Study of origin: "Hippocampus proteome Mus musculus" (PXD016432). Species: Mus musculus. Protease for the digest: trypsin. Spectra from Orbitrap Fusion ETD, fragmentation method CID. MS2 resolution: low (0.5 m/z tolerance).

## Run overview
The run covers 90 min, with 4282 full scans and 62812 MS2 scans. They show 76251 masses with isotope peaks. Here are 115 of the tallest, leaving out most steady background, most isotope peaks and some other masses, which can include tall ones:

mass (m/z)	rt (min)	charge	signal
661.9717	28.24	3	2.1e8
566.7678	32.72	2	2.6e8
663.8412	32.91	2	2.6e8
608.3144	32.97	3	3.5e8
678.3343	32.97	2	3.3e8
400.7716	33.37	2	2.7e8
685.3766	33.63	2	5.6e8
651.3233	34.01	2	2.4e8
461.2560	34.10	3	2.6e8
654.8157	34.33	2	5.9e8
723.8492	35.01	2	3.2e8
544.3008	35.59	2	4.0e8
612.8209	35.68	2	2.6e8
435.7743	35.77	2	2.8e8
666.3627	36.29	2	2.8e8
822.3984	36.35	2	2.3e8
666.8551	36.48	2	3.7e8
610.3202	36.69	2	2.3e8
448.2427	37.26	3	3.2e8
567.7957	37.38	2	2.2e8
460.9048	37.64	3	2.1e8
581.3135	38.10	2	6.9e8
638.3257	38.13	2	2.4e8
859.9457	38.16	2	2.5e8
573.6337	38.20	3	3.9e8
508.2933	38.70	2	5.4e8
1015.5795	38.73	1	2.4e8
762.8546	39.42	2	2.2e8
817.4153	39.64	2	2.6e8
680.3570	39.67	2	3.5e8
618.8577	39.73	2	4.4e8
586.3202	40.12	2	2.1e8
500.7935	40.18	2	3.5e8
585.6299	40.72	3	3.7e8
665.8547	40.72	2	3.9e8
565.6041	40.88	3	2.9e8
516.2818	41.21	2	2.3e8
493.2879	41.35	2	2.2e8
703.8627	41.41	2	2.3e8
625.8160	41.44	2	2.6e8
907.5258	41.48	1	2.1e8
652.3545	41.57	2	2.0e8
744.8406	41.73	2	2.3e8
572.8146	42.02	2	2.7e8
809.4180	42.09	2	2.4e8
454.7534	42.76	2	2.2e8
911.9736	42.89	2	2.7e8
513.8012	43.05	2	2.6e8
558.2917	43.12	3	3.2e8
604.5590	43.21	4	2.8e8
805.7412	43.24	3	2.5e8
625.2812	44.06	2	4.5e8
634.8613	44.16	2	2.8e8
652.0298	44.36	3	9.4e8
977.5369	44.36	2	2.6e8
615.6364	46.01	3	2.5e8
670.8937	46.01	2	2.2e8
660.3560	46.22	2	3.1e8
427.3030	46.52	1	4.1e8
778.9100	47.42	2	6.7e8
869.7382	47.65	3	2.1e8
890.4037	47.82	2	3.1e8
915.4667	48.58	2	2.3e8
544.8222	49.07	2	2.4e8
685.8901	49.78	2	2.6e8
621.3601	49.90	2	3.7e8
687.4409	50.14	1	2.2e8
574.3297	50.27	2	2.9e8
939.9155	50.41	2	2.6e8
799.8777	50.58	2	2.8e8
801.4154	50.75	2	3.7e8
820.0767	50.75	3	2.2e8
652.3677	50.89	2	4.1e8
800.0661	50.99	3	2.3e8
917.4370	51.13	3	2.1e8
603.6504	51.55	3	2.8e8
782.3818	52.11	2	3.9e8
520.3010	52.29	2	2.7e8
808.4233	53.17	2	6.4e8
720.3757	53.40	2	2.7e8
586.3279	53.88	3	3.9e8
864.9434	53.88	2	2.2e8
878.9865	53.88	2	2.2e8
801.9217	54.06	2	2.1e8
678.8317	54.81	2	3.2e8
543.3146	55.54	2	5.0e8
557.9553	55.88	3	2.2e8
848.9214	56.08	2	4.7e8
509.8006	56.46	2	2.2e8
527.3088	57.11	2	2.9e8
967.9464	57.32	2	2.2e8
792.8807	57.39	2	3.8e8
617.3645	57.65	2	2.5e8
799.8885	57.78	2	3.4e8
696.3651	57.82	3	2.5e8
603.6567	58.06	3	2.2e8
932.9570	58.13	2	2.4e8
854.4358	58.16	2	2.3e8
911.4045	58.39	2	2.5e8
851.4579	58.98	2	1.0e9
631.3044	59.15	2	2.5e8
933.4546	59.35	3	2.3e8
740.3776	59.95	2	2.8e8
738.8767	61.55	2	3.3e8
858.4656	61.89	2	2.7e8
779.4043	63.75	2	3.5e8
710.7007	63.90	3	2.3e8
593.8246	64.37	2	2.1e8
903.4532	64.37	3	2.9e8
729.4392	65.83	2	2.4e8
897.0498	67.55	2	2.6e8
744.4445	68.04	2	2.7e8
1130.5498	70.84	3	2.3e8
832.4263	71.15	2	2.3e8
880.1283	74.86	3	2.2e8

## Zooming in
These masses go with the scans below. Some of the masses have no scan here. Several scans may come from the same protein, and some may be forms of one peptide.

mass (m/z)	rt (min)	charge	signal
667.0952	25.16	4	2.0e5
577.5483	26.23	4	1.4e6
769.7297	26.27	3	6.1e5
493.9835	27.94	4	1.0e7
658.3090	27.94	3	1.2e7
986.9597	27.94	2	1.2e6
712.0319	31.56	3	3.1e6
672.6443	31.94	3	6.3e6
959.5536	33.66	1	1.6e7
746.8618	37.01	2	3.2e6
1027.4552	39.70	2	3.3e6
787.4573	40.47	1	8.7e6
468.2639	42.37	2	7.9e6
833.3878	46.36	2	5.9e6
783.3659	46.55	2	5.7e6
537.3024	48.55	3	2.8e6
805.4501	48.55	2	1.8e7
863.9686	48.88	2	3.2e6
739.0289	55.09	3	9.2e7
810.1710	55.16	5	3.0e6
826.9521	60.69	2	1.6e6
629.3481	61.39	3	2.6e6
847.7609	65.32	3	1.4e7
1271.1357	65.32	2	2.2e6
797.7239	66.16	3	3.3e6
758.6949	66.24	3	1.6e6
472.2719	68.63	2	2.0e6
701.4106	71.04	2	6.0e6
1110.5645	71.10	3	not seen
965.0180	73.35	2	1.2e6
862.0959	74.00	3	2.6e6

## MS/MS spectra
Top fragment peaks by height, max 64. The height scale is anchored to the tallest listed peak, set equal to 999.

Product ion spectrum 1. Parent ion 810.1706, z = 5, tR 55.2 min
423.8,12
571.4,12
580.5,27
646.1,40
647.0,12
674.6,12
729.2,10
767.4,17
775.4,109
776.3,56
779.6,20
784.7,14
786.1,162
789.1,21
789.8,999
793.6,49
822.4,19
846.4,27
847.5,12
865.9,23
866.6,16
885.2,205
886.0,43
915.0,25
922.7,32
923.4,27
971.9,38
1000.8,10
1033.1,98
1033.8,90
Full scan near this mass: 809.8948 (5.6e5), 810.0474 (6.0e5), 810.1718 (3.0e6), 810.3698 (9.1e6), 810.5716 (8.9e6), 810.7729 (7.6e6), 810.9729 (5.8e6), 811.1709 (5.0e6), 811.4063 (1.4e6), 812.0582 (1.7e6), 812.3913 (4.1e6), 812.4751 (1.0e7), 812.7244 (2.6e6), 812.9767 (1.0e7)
Candidates:
1. C(cam)PEALFQPSFLGMESC(cam)GIH(cam)ETTFNSIMKC(cam)DVDIR 0.10
2. C(cam)PEALFQPSFLGM(cam)ESC(cam)GIHETTFNSIMKC(cam)DVDIR 0.10
3. C(cam)PEALFQPSFLGMESC(cam)GIHETTFNSIM(cam)KC(cam)DVDIR 0.05
4. something else 0.75
The fragments leave the site open.
Peak identities (top candidate):
ion	m/z
y15++	915.0
b7	846.4
b7 isotope	847.5

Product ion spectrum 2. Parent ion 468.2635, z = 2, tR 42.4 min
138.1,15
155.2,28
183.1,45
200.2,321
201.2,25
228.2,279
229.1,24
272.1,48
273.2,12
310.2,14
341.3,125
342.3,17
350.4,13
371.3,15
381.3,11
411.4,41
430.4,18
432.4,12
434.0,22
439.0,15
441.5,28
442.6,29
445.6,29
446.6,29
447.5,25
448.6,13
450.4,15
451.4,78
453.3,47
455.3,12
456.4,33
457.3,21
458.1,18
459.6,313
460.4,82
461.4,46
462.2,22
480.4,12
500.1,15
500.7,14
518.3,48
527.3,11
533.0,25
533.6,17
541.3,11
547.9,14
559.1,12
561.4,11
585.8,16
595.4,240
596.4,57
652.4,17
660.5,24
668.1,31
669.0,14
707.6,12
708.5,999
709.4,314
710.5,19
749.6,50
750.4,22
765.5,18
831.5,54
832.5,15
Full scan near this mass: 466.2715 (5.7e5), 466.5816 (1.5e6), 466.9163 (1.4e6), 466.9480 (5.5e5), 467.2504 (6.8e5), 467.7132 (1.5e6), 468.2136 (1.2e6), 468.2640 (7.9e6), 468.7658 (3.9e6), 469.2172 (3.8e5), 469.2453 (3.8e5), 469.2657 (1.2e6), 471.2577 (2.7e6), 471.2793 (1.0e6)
Candidates: none found

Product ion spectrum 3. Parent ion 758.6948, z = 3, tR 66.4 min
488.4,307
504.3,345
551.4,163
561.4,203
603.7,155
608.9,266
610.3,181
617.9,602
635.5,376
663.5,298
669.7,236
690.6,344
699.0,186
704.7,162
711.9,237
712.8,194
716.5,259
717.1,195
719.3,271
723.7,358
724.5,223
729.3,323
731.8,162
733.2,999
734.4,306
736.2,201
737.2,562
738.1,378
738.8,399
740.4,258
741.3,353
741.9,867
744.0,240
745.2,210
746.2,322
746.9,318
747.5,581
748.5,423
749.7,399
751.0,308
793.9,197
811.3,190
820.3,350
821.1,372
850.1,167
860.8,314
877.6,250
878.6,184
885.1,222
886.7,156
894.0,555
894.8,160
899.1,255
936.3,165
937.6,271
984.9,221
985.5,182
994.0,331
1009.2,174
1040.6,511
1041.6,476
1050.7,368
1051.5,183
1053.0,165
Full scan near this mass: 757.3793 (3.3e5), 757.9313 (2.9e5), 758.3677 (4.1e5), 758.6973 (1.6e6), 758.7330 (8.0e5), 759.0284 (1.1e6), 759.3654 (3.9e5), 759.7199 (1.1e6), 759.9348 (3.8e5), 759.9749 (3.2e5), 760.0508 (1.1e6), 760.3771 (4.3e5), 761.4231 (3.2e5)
Candidates:
1. DRC(cam)QC(cam)TDGQIYEIFSLIR 0.99
Peak identities:
ion	m/z
y4	488.4
y5 +F	635.5
y7 +EI	877.6
y8 +Y	1040.6
b7	936.3
b9++ +GQ	561.4
b10++ +I	617.9
b13++ +YEI	820.3
b14++ +F	894.0
b15++ +S	937.6
b16++ +L	994.0
b17++ +I	1050.7

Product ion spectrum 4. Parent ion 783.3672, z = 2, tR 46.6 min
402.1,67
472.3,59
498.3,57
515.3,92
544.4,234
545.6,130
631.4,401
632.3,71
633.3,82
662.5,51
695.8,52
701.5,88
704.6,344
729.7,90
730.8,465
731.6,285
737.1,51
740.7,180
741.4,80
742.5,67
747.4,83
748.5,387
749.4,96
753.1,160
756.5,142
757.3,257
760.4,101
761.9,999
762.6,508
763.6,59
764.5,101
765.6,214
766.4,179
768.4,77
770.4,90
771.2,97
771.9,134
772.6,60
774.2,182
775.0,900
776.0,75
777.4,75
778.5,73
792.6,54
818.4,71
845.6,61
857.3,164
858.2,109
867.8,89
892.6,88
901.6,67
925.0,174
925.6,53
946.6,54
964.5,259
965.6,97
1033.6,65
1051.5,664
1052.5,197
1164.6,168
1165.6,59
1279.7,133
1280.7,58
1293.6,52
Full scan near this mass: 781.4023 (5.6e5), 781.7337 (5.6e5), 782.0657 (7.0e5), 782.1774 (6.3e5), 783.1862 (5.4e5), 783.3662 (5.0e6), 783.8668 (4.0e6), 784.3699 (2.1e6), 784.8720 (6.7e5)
Candidates:
1. (carb)-DKDISWFSPNGEK 0.90
Peak identities:
ion	m/z
y5	544.4
y6 +S	631.4
y8 +WF	964.5
y9 +S	1051.5
y10 +I	1164.6
y11 +D	1279.7
y12++ +K	704.6
b3 +(carb)-DKD	402.1
b4 +I	515.3
y8-H2O	946.6
y9-H2O	1033.6
b4-NH3	498.3
b6-H2O	770.4
y7-H2O or a6	760.4
p-H2O++	774.2
y6 isotope	632.3
y8 isotope	965.6
y9 isotope	1052.5
y10 isotope	1165.6
y11 isotope	1280.7

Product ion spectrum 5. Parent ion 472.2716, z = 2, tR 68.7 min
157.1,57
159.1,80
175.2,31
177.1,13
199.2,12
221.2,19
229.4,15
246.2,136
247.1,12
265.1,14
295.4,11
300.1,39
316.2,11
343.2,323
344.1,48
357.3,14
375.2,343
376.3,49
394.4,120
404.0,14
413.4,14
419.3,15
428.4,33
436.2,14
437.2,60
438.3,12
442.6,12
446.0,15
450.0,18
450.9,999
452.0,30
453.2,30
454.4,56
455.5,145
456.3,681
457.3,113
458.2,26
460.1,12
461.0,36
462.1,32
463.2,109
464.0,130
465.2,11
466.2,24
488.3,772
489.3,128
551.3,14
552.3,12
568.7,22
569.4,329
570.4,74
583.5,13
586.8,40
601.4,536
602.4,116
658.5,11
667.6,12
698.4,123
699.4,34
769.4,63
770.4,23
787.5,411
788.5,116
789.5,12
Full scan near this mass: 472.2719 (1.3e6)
Candidates:
1. ARDLLEAR 0.95
Peak identities:
ion	m/z
y1 +R	175.2
y2 +A	246.2
y3 +E	375.2
y4 +L	488.3
y5 +L	601.4
b3 +ARD	343.2
b4 +L	456.3
b5 +L	569.4
b6 +E	698.4
b7 +A	769.4
y1-H2O	157.1
p-H2O++	463.2
y3 isotope	376.3
b4 isotope	457.3
y4 isotope	489.3
b5 isotope	570.4
y5 isotope	602.4
b7 isotope	770.4

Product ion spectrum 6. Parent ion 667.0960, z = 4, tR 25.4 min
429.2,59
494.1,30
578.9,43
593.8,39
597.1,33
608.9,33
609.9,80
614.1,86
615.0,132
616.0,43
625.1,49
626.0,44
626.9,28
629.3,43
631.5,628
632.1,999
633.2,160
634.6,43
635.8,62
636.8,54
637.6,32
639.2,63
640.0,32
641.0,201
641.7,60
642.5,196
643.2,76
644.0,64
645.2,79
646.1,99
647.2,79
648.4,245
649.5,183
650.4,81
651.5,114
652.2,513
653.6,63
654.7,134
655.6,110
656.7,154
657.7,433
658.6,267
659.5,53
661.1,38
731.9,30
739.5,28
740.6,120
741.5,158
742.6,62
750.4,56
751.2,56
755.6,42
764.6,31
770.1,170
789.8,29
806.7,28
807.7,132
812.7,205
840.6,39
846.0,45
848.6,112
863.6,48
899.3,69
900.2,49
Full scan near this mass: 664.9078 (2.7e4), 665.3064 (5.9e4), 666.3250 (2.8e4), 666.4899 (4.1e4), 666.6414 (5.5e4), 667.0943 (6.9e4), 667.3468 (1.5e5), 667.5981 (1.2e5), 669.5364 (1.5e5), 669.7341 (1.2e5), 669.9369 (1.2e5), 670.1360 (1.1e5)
Candidates:
1. TEKGPVETKSEPPESEAKPAPTEVK 0.99
Peak identities:
ion	m/z
y14++	740.6
y16++ +SE	848.6
y22+++	770.1
y23+++ +K	812.7
b23+++	807.7
y7 or b7	741.5

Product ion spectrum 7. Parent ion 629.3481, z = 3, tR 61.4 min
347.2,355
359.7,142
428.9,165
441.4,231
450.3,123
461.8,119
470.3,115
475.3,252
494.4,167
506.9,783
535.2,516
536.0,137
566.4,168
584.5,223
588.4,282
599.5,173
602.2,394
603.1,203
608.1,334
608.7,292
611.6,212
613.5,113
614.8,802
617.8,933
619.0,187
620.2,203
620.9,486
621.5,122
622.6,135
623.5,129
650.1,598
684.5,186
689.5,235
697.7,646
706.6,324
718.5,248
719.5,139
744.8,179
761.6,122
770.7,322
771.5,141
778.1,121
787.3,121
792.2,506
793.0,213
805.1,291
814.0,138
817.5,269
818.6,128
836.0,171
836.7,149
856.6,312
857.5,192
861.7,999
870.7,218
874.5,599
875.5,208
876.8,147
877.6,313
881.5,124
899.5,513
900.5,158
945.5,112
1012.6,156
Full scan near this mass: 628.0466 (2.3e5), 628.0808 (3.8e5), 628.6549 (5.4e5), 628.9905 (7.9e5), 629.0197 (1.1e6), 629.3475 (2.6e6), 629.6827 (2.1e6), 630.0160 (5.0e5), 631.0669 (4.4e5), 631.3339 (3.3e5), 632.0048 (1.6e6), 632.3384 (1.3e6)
Candidates:
1. TPAAETLSQLGQTLQSLK 0.99
Peak identities:
ion	m/z
y3 +SLK	347.2
y4 +Q	475.3
y5 +L	588.4
y6 +T	689.5
y7 +Q	817.5
y8 +G	874.5
y9++ +L	494.4
y11++ +SQ	602.2
b5	470.3
b7 +TL	684.5
b9 +SQ	899.5
b9++	450.3
b10 +L	1012.6
b10++	506.9
b11++ +G	535.2
b12++ +Q	599.5
b13++ +T	650.1
b14++ +L	706.6
b15++ +Q	770.7
b16++ +S	814.0
b17++ +L	870.7
b9-H2O	881.5
b9-H2O++	441.4
b14-H2O++	697.7
b15-H2O++	761.6
b16-H2O++	805.1
b17-H2O++	861.7
y7 isotope	818.6
y8 isotope	875.5
b9 isotope	900.5

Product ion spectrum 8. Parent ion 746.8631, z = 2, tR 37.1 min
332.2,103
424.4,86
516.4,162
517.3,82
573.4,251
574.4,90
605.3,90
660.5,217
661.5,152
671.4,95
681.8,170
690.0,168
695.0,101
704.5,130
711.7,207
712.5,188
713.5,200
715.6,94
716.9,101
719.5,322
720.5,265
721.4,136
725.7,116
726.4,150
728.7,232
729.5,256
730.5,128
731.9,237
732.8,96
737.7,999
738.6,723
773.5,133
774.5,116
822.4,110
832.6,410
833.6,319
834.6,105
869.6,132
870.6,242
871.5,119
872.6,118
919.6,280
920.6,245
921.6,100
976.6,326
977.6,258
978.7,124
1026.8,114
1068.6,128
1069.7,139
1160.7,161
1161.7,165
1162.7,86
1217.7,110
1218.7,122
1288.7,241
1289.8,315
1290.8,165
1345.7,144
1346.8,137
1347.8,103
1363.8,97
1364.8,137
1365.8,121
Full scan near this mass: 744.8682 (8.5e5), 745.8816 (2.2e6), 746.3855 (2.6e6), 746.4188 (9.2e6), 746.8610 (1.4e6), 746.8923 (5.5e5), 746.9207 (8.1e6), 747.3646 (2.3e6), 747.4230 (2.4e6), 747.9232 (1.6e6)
Candidates: not identified

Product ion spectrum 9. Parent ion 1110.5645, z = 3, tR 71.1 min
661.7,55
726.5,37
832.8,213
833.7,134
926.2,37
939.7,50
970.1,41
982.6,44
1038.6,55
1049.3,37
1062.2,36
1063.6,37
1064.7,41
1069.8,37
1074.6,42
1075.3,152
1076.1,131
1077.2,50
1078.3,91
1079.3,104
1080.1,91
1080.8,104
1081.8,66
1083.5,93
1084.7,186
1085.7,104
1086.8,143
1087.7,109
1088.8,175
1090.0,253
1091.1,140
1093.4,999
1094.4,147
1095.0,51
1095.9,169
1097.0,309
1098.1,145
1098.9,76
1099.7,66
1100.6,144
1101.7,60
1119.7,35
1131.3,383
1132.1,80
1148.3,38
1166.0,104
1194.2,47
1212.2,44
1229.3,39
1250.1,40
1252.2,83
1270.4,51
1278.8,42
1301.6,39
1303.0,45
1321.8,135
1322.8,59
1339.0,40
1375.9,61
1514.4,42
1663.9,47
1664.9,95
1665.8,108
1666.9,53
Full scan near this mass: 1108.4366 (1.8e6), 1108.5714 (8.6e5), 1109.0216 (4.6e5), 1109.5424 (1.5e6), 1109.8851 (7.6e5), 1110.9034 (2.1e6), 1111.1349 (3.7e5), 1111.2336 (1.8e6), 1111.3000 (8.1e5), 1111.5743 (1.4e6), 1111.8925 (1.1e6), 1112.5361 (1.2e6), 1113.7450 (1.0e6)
Candidates: unassigned

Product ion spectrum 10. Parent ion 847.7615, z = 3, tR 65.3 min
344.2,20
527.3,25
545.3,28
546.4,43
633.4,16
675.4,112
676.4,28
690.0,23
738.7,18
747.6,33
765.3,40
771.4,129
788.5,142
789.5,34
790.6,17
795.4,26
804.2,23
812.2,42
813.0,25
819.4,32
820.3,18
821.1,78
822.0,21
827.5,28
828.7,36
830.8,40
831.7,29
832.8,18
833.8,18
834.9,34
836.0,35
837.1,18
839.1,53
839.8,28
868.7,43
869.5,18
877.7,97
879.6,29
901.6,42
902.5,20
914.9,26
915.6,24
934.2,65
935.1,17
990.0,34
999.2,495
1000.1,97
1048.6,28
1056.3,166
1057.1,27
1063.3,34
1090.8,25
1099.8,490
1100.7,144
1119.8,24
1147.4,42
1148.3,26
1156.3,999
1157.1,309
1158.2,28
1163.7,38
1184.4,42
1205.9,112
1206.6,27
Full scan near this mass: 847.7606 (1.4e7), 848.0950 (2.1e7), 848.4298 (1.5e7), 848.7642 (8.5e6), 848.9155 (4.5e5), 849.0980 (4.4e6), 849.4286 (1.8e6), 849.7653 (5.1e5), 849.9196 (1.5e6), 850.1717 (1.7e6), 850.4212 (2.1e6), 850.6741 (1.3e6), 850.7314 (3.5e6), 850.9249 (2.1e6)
Candidates:
1. MVISNPAATHQDIDFLIEEIER 0.99
Peak identities:
ion	m/z
y4	546.4
y5 +E	675.4
y6 +I	788.5
y7 +L	901.6
y8 +F	1048.6
y9 +D	1163.7
y14++	879.6
y17++ +PAA	999.2
y18++ +N	1056.3
y19++ +S	1099.8
y20++ +I	1156.3
y21++ +V	1205.9
b3 +MVI	344.2
b5 +SN	545.3
b13++	690.0
b15++ +DF	821.1
b16++ +L	877.7
b17++ +I	934.2
b19++ +EE	1063.3
b20++ +I	1119.8
b5-H2O	527.3
y20+++ or y6-NH3	771.4
y5 isotope	676.4
y6 isotope	789.5
y7 isotope	902.5

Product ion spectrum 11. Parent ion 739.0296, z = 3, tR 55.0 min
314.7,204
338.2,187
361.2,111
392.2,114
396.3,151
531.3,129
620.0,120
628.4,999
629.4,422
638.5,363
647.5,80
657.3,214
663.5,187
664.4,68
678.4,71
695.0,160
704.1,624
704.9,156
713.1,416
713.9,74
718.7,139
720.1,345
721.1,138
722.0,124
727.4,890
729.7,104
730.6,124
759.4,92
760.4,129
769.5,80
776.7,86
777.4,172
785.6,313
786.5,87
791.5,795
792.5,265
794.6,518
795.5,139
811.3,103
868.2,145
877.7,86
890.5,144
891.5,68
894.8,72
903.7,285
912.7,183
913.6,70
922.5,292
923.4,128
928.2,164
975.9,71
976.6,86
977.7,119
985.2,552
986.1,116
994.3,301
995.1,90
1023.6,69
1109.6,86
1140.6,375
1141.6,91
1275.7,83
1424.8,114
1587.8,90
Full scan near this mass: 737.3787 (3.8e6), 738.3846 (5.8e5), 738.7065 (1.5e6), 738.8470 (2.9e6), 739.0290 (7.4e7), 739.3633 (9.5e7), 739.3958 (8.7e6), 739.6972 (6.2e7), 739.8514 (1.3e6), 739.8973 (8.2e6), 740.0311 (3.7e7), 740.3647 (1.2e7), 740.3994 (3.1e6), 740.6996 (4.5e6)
Candidates:
1. DLYANTVLSGGTTMYPGIADR 0.50
2. DLYANTVLSGGTTMYPGLADR 0.50
I/L variants: identical fragment masses.
Peak identities (top candidate):
ion	m/z
y3 +ADR	361.2
y5 +GI	531.3
y6 +P	628.4
y6++	314.7
y7 +Y	791.5
y7++	396.3
y8 +M	922.5
y9 +T	1023.6
y12++ +GGT	620.0
y13++ +S	663.5
y14++ +L	720.1
y15++ +V	769.5
y18++ +ANT	912.7
y19++ +Y	994.3
b3 +DLY	392.2
b6 +ANT	678.4
b7 +V	777.4
b8 +L	890.5
b9 +S	977.7
b13++	647.5
b14 +M	1424.8
b14++	713.1
b15 +Y	1587.8
b15++	794.6
b18++ +PGI	928.2
y17-H2O++	868.2
y18-H2O++	903.7
y19-H2O++	985.2
b7-H2O	759.4
b13-H2O	1275.7
b13-H2O++	638.5
b14-H2O++	704.1
b15-H2O++	785.6
b7-NH3 or y15-H2O++	760.4
y6 isotope	629.4
y7 isotope	792.5
b8 isotope	891.5
y8 isotope	923.4

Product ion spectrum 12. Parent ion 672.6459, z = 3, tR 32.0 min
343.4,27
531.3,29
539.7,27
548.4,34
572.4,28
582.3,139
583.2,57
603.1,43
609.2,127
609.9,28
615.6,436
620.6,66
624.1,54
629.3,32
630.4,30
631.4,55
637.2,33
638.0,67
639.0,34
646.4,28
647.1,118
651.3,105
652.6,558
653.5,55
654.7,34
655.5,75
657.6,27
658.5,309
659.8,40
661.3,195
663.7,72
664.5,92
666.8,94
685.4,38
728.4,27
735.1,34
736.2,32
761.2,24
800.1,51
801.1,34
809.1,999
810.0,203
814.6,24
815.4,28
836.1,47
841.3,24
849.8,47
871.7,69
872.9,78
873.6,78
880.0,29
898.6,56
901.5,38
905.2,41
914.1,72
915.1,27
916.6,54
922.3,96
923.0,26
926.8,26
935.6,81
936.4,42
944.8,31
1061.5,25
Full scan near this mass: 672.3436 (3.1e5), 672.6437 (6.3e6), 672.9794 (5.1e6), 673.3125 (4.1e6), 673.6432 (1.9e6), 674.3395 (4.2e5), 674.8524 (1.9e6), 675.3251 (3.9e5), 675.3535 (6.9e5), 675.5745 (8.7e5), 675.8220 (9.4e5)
Candidates:
1. (carb)-EVKPEEVTC(cam)SEHC(cam)LQK 0.85
2. something else 0.15
Peak identities:
ion	m/z
y4	548.4
y5 +H	685.4
y7 +SE	901.5
y8 +C(cam)	1061.5
y10++ +VT	631.4
y13++ +PEE	809.1
y15++ +VK	922.3
y15+++	615.6
b15++	935.6
b5-NH3	609.2

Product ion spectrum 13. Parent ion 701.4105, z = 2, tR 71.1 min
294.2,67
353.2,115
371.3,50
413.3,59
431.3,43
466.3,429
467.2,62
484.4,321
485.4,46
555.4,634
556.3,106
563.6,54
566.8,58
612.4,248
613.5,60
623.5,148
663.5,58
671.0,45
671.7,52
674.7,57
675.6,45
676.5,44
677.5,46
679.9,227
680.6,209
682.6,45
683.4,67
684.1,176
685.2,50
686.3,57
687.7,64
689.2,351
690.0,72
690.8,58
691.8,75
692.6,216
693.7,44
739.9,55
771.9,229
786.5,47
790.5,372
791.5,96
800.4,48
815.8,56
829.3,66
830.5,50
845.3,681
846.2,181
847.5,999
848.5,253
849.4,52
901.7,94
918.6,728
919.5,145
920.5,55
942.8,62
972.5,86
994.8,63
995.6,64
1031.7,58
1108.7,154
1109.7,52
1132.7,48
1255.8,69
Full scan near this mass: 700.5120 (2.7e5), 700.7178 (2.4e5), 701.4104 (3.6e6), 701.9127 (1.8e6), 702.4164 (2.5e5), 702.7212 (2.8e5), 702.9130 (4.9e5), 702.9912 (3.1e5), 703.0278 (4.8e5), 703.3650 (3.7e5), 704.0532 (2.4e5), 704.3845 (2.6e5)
Candidates:
1. RLTLAQLQRM(ox)R 0.99
Peak identities:
ion	m/z
y6	847.5
y7 +A	918.6
y8 +L	1031.7
y9 +T	1132.7
y10++ +L	623.5
b3 +RLT	371.3
b4 +L	484.4
b5 +A	555.4
b6 +Q	683.4
b3-H2O	353.2
b4-H2O	466.3
p-H2O++	692.6
b4 isotope	485.4
b5 isotope	556.3
y6 isotope	848.5
y7 isotope	919.5

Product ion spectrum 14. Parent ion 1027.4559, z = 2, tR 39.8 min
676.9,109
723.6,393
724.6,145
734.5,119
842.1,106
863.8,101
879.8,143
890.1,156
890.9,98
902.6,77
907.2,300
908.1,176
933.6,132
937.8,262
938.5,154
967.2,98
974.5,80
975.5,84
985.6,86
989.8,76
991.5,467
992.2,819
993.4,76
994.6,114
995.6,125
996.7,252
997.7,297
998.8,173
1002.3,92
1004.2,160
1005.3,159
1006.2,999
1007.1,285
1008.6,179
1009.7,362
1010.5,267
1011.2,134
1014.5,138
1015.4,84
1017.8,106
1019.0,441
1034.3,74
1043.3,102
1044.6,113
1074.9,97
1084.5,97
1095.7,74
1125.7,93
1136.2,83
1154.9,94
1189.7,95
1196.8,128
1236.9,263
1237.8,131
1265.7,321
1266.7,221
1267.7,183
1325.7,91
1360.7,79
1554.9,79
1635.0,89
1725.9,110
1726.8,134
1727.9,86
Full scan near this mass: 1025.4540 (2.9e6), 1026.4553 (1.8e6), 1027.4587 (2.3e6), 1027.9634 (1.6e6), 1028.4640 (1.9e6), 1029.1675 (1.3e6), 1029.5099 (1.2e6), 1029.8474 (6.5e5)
Candidates:
1. (carb)-NVDKNDEAEYVC(cam)IAENK 0.35
2. something else 0.65
Peak identities:
ion	m/z
y6	734.5
y8 +YV	996.7
y9 +E	1125.7
y10 +A	1196.8
y11 +E	1325.7
y14++ +KND	842.1

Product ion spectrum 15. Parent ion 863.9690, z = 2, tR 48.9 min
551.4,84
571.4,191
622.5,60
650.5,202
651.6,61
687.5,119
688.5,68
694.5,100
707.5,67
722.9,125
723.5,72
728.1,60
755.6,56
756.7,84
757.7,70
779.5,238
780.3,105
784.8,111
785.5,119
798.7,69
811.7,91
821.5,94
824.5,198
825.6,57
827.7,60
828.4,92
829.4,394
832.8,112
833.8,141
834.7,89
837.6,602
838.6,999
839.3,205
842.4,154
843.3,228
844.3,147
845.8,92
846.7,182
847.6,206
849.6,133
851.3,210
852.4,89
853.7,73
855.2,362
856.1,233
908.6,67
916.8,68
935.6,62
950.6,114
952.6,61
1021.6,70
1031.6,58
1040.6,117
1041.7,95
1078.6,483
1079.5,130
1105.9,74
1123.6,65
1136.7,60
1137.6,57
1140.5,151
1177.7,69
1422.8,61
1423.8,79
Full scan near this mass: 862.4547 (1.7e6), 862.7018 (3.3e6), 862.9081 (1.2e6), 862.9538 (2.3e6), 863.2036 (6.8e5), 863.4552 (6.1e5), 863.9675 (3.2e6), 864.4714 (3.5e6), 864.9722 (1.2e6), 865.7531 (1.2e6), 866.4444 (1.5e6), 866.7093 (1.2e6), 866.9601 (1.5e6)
Candidates:
1. LTTFQALQHPWVTGK 0.90
Peak identities:
ion	m/z
y6	687.5
y7 +H	824.5
y8 +Q	952.6
y10 +AL	1136.7
b9	1040.6
b12 +PWV	1422.8
y8-NH3	935.6
p-H2O++	855.2
y6 isotope	688.5
y7 isotope	825.6
b9 isotope	1041.7

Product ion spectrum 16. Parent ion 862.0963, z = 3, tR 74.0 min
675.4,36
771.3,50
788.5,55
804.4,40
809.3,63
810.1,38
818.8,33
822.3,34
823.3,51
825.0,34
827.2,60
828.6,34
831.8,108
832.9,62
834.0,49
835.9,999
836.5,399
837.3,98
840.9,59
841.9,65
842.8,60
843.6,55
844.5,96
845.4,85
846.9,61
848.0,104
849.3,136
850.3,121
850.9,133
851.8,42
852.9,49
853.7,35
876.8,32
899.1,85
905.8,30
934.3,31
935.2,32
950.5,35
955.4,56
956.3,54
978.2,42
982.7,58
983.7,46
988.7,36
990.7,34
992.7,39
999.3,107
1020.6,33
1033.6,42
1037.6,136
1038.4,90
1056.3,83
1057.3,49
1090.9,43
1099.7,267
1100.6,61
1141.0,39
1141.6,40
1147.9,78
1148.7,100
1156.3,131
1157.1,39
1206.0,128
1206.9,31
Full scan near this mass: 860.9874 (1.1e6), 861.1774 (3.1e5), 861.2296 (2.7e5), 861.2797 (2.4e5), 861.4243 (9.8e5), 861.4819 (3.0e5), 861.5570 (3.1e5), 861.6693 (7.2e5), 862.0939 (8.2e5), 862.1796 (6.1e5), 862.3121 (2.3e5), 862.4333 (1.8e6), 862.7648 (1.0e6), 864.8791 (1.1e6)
Against scan 10, the neutral mass is about 43.00 Da heavier. The peaks in common include scan 10's y5, y6, y17++, y18++, y19++ and y20++. Moved by the same mass, divided by the ion's charge: scan 10's b16++ to 899.1.
Candidates:
1. (carb)-MVISNPAATHQDIDFLIEEIER 0.85
2. something else 0.15
Peak identities:
ion	m/z
y5	675.4
y6 +I	788.5
y17++	999.3
y18++ +N	1056.3
y19++ +S	1099.7
y20++ +I	1156.3
b16++	899.1
y21++ or b21++	1206.0

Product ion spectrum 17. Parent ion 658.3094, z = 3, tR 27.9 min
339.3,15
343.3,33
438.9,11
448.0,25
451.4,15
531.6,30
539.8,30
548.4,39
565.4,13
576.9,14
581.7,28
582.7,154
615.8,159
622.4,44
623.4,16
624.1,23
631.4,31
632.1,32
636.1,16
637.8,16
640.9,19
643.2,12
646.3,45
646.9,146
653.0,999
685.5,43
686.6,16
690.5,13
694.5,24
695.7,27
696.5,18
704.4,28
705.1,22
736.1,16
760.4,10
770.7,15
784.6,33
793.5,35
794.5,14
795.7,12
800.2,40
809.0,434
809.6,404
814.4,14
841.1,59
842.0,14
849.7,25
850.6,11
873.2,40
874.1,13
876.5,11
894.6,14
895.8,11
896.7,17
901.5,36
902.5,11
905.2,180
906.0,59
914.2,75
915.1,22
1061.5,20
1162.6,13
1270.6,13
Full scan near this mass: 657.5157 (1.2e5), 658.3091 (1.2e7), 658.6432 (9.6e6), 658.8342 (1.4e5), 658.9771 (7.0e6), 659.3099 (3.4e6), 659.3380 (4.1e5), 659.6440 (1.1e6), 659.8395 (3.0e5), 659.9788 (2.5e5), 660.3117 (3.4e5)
Compared with scan 12, this peptide measures about 43.01 Da lighter. Recurring here: that scan's y4, y5, y7, y8, y10++, y13++ and y15+++.
Candidates:
1. EVKPEEVTC(cam)SEHC(cam)LQK 0.99
Peak identities:
ion	m/z
y4	548.4
y5 +H	685.5
y5++	343.3
y7 +SE	901.5
y8 +C(cam)	1061.5
y8++	531.6
y10++ +VT	631.4
y13++ +PEE	809.0
y13+++	539.8
y14++ +K	873.2
y14+++	582.7
y15+++ +V	615.8
y10-H2O++	622.4
b6-H2O	694.5
b12-H2O++	704.4
b13-H2O++	784.6
b14-H2O++	841.1
b15-H2O++	905.2
y5 isotope	686.6
y7 isotope	902.5

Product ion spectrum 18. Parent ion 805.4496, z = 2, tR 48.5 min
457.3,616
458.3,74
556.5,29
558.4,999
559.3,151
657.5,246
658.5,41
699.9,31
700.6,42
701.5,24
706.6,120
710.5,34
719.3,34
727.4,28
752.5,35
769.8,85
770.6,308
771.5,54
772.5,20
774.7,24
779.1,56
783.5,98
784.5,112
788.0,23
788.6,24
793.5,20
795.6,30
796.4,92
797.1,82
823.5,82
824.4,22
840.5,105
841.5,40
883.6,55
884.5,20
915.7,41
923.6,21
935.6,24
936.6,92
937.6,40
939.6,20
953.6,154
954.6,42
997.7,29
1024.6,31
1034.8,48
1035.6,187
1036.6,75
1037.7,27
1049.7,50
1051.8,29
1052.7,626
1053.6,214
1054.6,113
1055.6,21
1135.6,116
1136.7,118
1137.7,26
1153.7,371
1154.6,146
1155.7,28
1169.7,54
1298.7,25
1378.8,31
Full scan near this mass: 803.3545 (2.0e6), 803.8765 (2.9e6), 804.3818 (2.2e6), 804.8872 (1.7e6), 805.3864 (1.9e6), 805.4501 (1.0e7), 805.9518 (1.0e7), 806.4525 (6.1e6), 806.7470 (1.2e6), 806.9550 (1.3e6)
Candidates:
1. VVLEDGNLLVTPGAGR 0.99
Peak identities:
ion	m/z
y5	457.3
y6 +T	558.4
y7 +V	657.5
y8 +L	770.6
y9 +L	883.6
y10 +N	997.7
y11 +G	1054.6
y12 +D	1169.7
y13 +E	1298.7
y14++ +L	706.6
b5	556.5
b7 +GN	727.4
b8 +L	840.5
b9 +L	953.6
b10 +V	1052.7
b11 +T	1153.7
b14 +PGA	1378.8
y8-H2O	752.5
b7-NH3	710.5
b8-NH3	823.5
b9-H2O	935.6
b9-NH3	936.6
b10-H2O	1034.8
b10-NH3	1035.6
b11-H2O	1135.6
b11-NH3	1136.7
a10	1024.6
p-H2O++	796.4
y5 isotope	458.3
y6 isotope	559.3
y7 isotope	658.5
y8 isotope	771.5
b8-NH3 isotope	824.4
b8 isotope	841.5
y9 isotope	884.5
b9-NH3 isotope	937.6
b9 isotope	954.6
b10 isotope	1053.6
y11 isotope	1055.6
b11-NH3 isotope	1137.7
b11 isotope	1154.6

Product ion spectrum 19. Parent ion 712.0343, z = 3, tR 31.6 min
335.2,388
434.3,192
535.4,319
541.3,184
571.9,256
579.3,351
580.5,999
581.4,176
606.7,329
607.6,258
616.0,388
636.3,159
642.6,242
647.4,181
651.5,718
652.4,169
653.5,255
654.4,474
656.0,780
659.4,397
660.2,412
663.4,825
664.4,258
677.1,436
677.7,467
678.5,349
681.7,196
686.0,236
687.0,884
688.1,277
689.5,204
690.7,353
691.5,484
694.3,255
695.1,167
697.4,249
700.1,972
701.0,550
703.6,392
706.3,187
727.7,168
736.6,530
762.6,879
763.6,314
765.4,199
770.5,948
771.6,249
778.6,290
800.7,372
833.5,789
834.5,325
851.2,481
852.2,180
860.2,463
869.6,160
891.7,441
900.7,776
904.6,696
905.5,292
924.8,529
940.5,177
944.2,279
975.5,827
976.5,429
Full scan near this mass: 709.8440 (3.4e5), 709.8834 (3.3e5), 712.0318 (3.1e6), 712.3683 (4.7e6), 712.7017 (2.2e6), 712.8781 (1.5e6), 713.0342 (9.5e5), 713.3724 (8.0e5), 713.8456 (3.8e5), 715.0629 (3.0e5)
Candidates:
1. TGQEYKPGNPSAAAVQTVSTK 0.99
Peak identities:
ion	m/z
y3 +STK	335.2
y4 +V	434.3
y5 +T	535.4
y6 +Q	663.4
y7 +V	762.6
y8 +A	833.5
y9 +A	904.6
y16++	778.6
y17++ +Y	860.2
y18++ +E	924.8
b5	579.3
b12++	616.0
b13++ +A	651.5
b14++ +A	687.0
b15++ +V	736.6
b16++ +Q	800.7
b17++ +T	851.2
b18++ +V	900.7
b19++ +S	944.2
b13-H2O++	642.6
y12++ or b11++	580.5
b9 or y10	975.5
p-H2O+++	706.3
y6 isotope	664.4
y7 isotope	763.6
y8 isotope	834.5
y9 isotope	905.5

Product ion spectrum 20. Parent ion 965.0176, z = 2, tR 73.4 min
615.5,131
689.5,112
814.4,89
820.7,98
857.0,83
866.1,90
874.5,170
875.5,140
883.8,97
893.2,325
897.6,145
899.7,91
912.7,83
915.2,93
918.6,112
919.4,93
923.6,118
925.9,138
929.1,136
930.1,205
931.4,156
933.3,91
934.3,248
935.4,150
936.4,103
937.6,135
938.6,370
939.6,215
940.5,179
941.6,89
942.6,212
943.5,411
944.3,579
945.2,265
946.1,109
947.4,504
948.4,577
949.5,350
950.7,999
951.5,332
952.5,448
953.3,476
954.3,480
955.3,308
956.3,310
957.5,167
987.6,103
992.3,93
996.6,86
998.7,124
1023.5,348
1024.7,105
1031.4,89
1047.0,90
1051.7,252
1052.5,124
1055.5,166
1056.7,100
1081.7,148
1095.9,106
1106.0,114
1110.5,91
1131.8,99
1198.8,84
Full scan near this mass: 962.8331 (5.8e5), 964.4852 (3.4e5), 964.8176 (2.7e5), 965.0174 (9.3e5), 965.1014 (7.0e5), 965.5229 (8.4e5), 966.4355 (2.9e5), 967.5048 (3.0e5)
Candidates: unidentified

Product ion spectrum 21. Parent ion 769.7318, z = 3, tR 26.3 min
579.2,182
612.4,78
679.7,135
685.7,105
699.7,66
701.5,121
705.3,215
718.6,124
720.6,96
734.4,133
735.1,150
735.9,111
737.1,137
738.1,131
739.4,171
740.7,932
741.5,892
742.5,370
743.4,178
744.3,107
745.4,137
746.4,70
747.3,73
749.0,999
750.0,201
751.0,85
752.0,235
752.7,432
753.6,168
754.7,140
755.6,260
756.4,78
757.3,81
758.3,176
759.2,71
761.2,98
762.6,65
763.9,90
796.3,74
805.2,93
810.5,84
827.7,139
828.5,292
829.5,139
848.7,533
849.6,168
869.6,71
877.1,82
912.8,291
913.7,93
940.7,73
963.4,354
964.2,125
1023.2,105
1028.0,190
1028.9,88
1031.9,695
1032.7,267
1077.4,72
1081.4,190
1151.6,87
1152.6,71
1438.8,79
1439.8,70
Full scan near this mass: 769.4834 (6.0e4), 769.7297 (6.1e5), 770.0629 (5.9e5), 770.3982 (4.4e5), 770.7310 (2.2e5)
Candidates:
1. GPVETKSEPPESEAKPAPTEVK 0.99
Peak identities:
ion	m/z
y8	869.6
y9 +A	940.7
y14++	740.7
y15++ +E	805.2
y16++ +S	848.7
y17++ +K	912.8
y18++ +T	963.4
y19++ +E	1028.0
y20++ +V	1077.4
y20+++	718.6
b6	612.4
b8 +SE	828.5
b11 +PPE	1151.6
b14 +SEA	1438.8
b20++	1031.9
b21++ +V	1081.4
b8-H2O	810.5
y11++ or b17+++	579.2
p-H2O+++	763.9
b8 isotope	829.5
b11 isotope	1152.6
b14 isotope	1439.8

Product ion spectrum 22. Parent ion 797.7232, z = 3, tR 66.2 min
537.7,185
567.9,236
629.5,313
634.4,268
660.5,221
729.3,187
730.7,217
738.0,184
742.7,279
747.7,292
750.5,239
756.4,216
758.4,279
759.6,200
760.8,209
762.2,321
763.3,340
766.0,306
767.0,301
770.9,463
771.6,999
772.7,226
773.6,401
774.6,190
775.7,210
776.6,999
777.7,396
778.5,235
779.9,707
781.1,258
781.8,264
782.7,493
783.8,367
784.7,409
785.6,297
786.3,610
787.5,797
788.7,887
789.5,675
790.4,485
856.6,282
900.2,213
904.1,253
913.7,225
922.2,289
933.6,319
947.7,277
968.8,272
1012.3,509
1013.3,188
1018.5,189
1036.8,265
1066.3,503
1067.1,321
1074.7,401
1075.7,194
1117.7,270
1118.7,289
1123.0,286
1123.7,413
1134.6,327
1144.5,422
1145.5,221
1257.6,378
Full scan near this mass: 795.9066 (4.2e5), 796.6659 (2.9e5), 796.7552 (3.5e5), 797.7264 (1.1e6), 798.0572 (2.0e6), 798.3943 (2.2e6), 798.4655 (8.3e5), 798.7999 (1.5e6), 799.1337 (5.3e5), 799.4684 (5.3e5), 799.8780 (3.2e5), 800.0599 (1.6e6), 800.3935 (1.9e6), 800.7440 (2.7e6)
Candidates:
1. (carb)-IYDMDKDGYISNGELFQVLK 0.80
2. something else 0.20
Peak identities:
ion	m/z
y5	634.4
y6 +L	747.7
y8 +GE	933.6
y10 +SN	1134.6
y10++	567.9
y16++	913.7
y18++ +DM	1036.8
b9	1144.5
b10 +I	1257.6
b10++	629.5
b13++ +SNG	758.4
b18++	1066.3
b19++ +L	1123.0
b9 isotope	1145.5

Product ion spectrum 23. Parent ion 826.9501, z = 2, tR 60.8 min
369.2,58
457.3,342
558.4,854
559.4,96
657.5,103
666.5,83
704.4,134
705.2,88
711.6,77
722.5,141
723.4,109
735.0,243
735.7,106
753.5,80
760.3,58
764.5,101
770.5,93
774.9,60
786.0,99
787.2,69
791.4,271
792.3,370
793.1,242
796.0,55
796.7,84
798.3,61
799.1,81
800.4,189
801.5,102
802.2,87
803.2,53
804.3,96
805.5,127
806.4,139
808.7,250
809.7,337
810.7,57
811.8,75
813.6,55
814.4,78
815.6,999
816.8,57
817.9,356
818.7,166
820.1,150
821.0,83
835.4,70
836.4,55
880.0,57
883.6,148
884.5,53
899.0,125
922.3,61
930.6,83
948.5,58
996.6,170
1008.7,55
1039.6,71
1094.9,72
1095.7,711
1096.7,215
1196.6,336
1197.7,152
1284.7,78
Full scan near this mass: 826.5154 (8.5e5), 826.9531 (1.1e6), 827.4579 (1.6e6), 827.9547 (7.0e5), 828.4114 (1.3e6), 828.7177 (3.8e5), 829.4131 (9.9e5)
Candidates:
1. (carb)-VVLEDGNLLVTPGAGR 0.40
2. something else 0.60
Peak identities:
ion	m/z
y5	457.3
y6 +T	558.4
y7 +V	657.5
y9 +LL	883.6
b9	996.6
b10 +V	1095.7
b11 +T	1196.6
y8-NH3 or b7-NH3	753.5
y8 or b7	770.5
p-H2O++	817.9
y6 isotope	559.4
y9 isotope	884.5
b10 isotope	1096.7
b11 isotope	1197.7

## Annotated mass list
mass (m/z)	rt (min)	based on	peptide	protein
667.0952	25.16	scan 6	TEKGPVETKSEPPESEAKPAPTEVK	Ncam1
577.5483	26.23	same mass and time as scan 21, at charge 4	GPVETKSEPPESEAKPAPTEVK	Ncam1
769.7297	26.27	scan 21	GPVETKSEPPESEAKPAPTEVK	Ncam1
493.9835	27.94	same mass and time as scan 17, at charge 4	EVKPEEVTC(cam)SEHC(cam)LQK	Timm9
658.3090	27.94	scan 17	EVKPEEVTC(cam)SEHC(cam)LQK	Timm9
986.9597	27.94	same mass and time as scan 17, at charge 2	EVKPEEVTC(cam)SEHC(cam)LQK	Timm9
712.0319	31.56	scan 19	TGQEYKPGNPSAAAVQTVSTK	Eprs1
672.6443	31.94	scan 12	(carb)-EVKPEEVTC(cam)SEHC(cam)LQK	Timm9
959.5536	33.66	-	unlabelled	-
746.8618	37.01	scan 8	unlabelled	-
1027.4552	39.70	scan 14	(carb)-NVDKNDEAEYVC(cam)IAENK (only a guess)	Ncam1, if the peptide is right
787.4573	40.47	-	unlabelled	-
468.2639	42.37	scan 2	unlabelled	-
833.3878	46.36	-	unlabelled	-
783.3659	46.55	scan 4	(carb)-DKDISWFSPNGEK	Ncam1
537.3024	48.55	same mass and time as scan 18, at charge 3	VVLEDGNLLVTPGAGR	Dpysl4
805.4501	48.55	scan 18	VVLEDGNLLVTPGAGR	Dpysl4
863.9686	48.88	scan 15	LTTFQALQHPWVTGK	Camk4
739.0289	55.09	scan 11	DLYANTVLSGGTTMYPGIADR (I or L uncertain)	Actg1 (or a close relative)
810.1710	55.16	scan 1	C(cam)PEALFQPSFLGMESC(cam)GIH(cam)ETTFNSIMKC(cam)DVDIR (only a guess)	Actg1 (or a close relative), if the peptide is right
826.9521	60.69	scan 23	(carb)-VVLEDGNLLVTPGAGR (only a guess)	Dpysl4, if the peptide is right
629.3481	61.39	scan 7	TPAAETLSQLGQTLQSLK	Nptx1
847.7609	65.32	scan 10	MVISNPAATHQDIDFLIEEIER	Gad2
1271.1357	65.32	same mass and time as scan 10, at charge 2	MVISNPAATHQDIDFLIEEIER	Gad2
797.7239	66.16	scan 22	(carb)-IYDMDKDGYISNGELFQVLK (uncertain)	Ppp3r1, if the peptide is right
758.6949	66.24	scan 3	DRC(cam)QC(cam)TDGQIYEIFSLIR	Dpysl4
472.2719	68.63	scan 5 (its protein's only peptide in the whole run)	ARDLLEAR	Arhgap45 (rests on one peptide)
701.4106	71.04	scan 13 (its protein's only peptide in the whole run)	RLTLAQLQRM(ox)R	Plekhg6 (rests on one peptide)
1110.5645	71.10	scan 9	unlabelled	-
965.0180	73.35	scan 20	unlabelled	-
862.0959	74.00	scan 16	(carb)-MVISNPAATHQDIDFLIEEIER	Gad2

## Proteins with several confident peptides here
- Scans 3 and 18: 2 peptides of Dihydropyrimidinase-related protein 4 (Dpysl4, O35098). These scans cover residues 172-189 and 452-467 of its 572 residues. Scan 23 may belong here too.
- Scans 4, 6 and 21: 3 peptides of Neural cell adhesion molecule 1 (Ncam1, P13595). These scans cover residues 49-61 and 1075-1099 of its 1115 residues. Scan 14 may belong here too.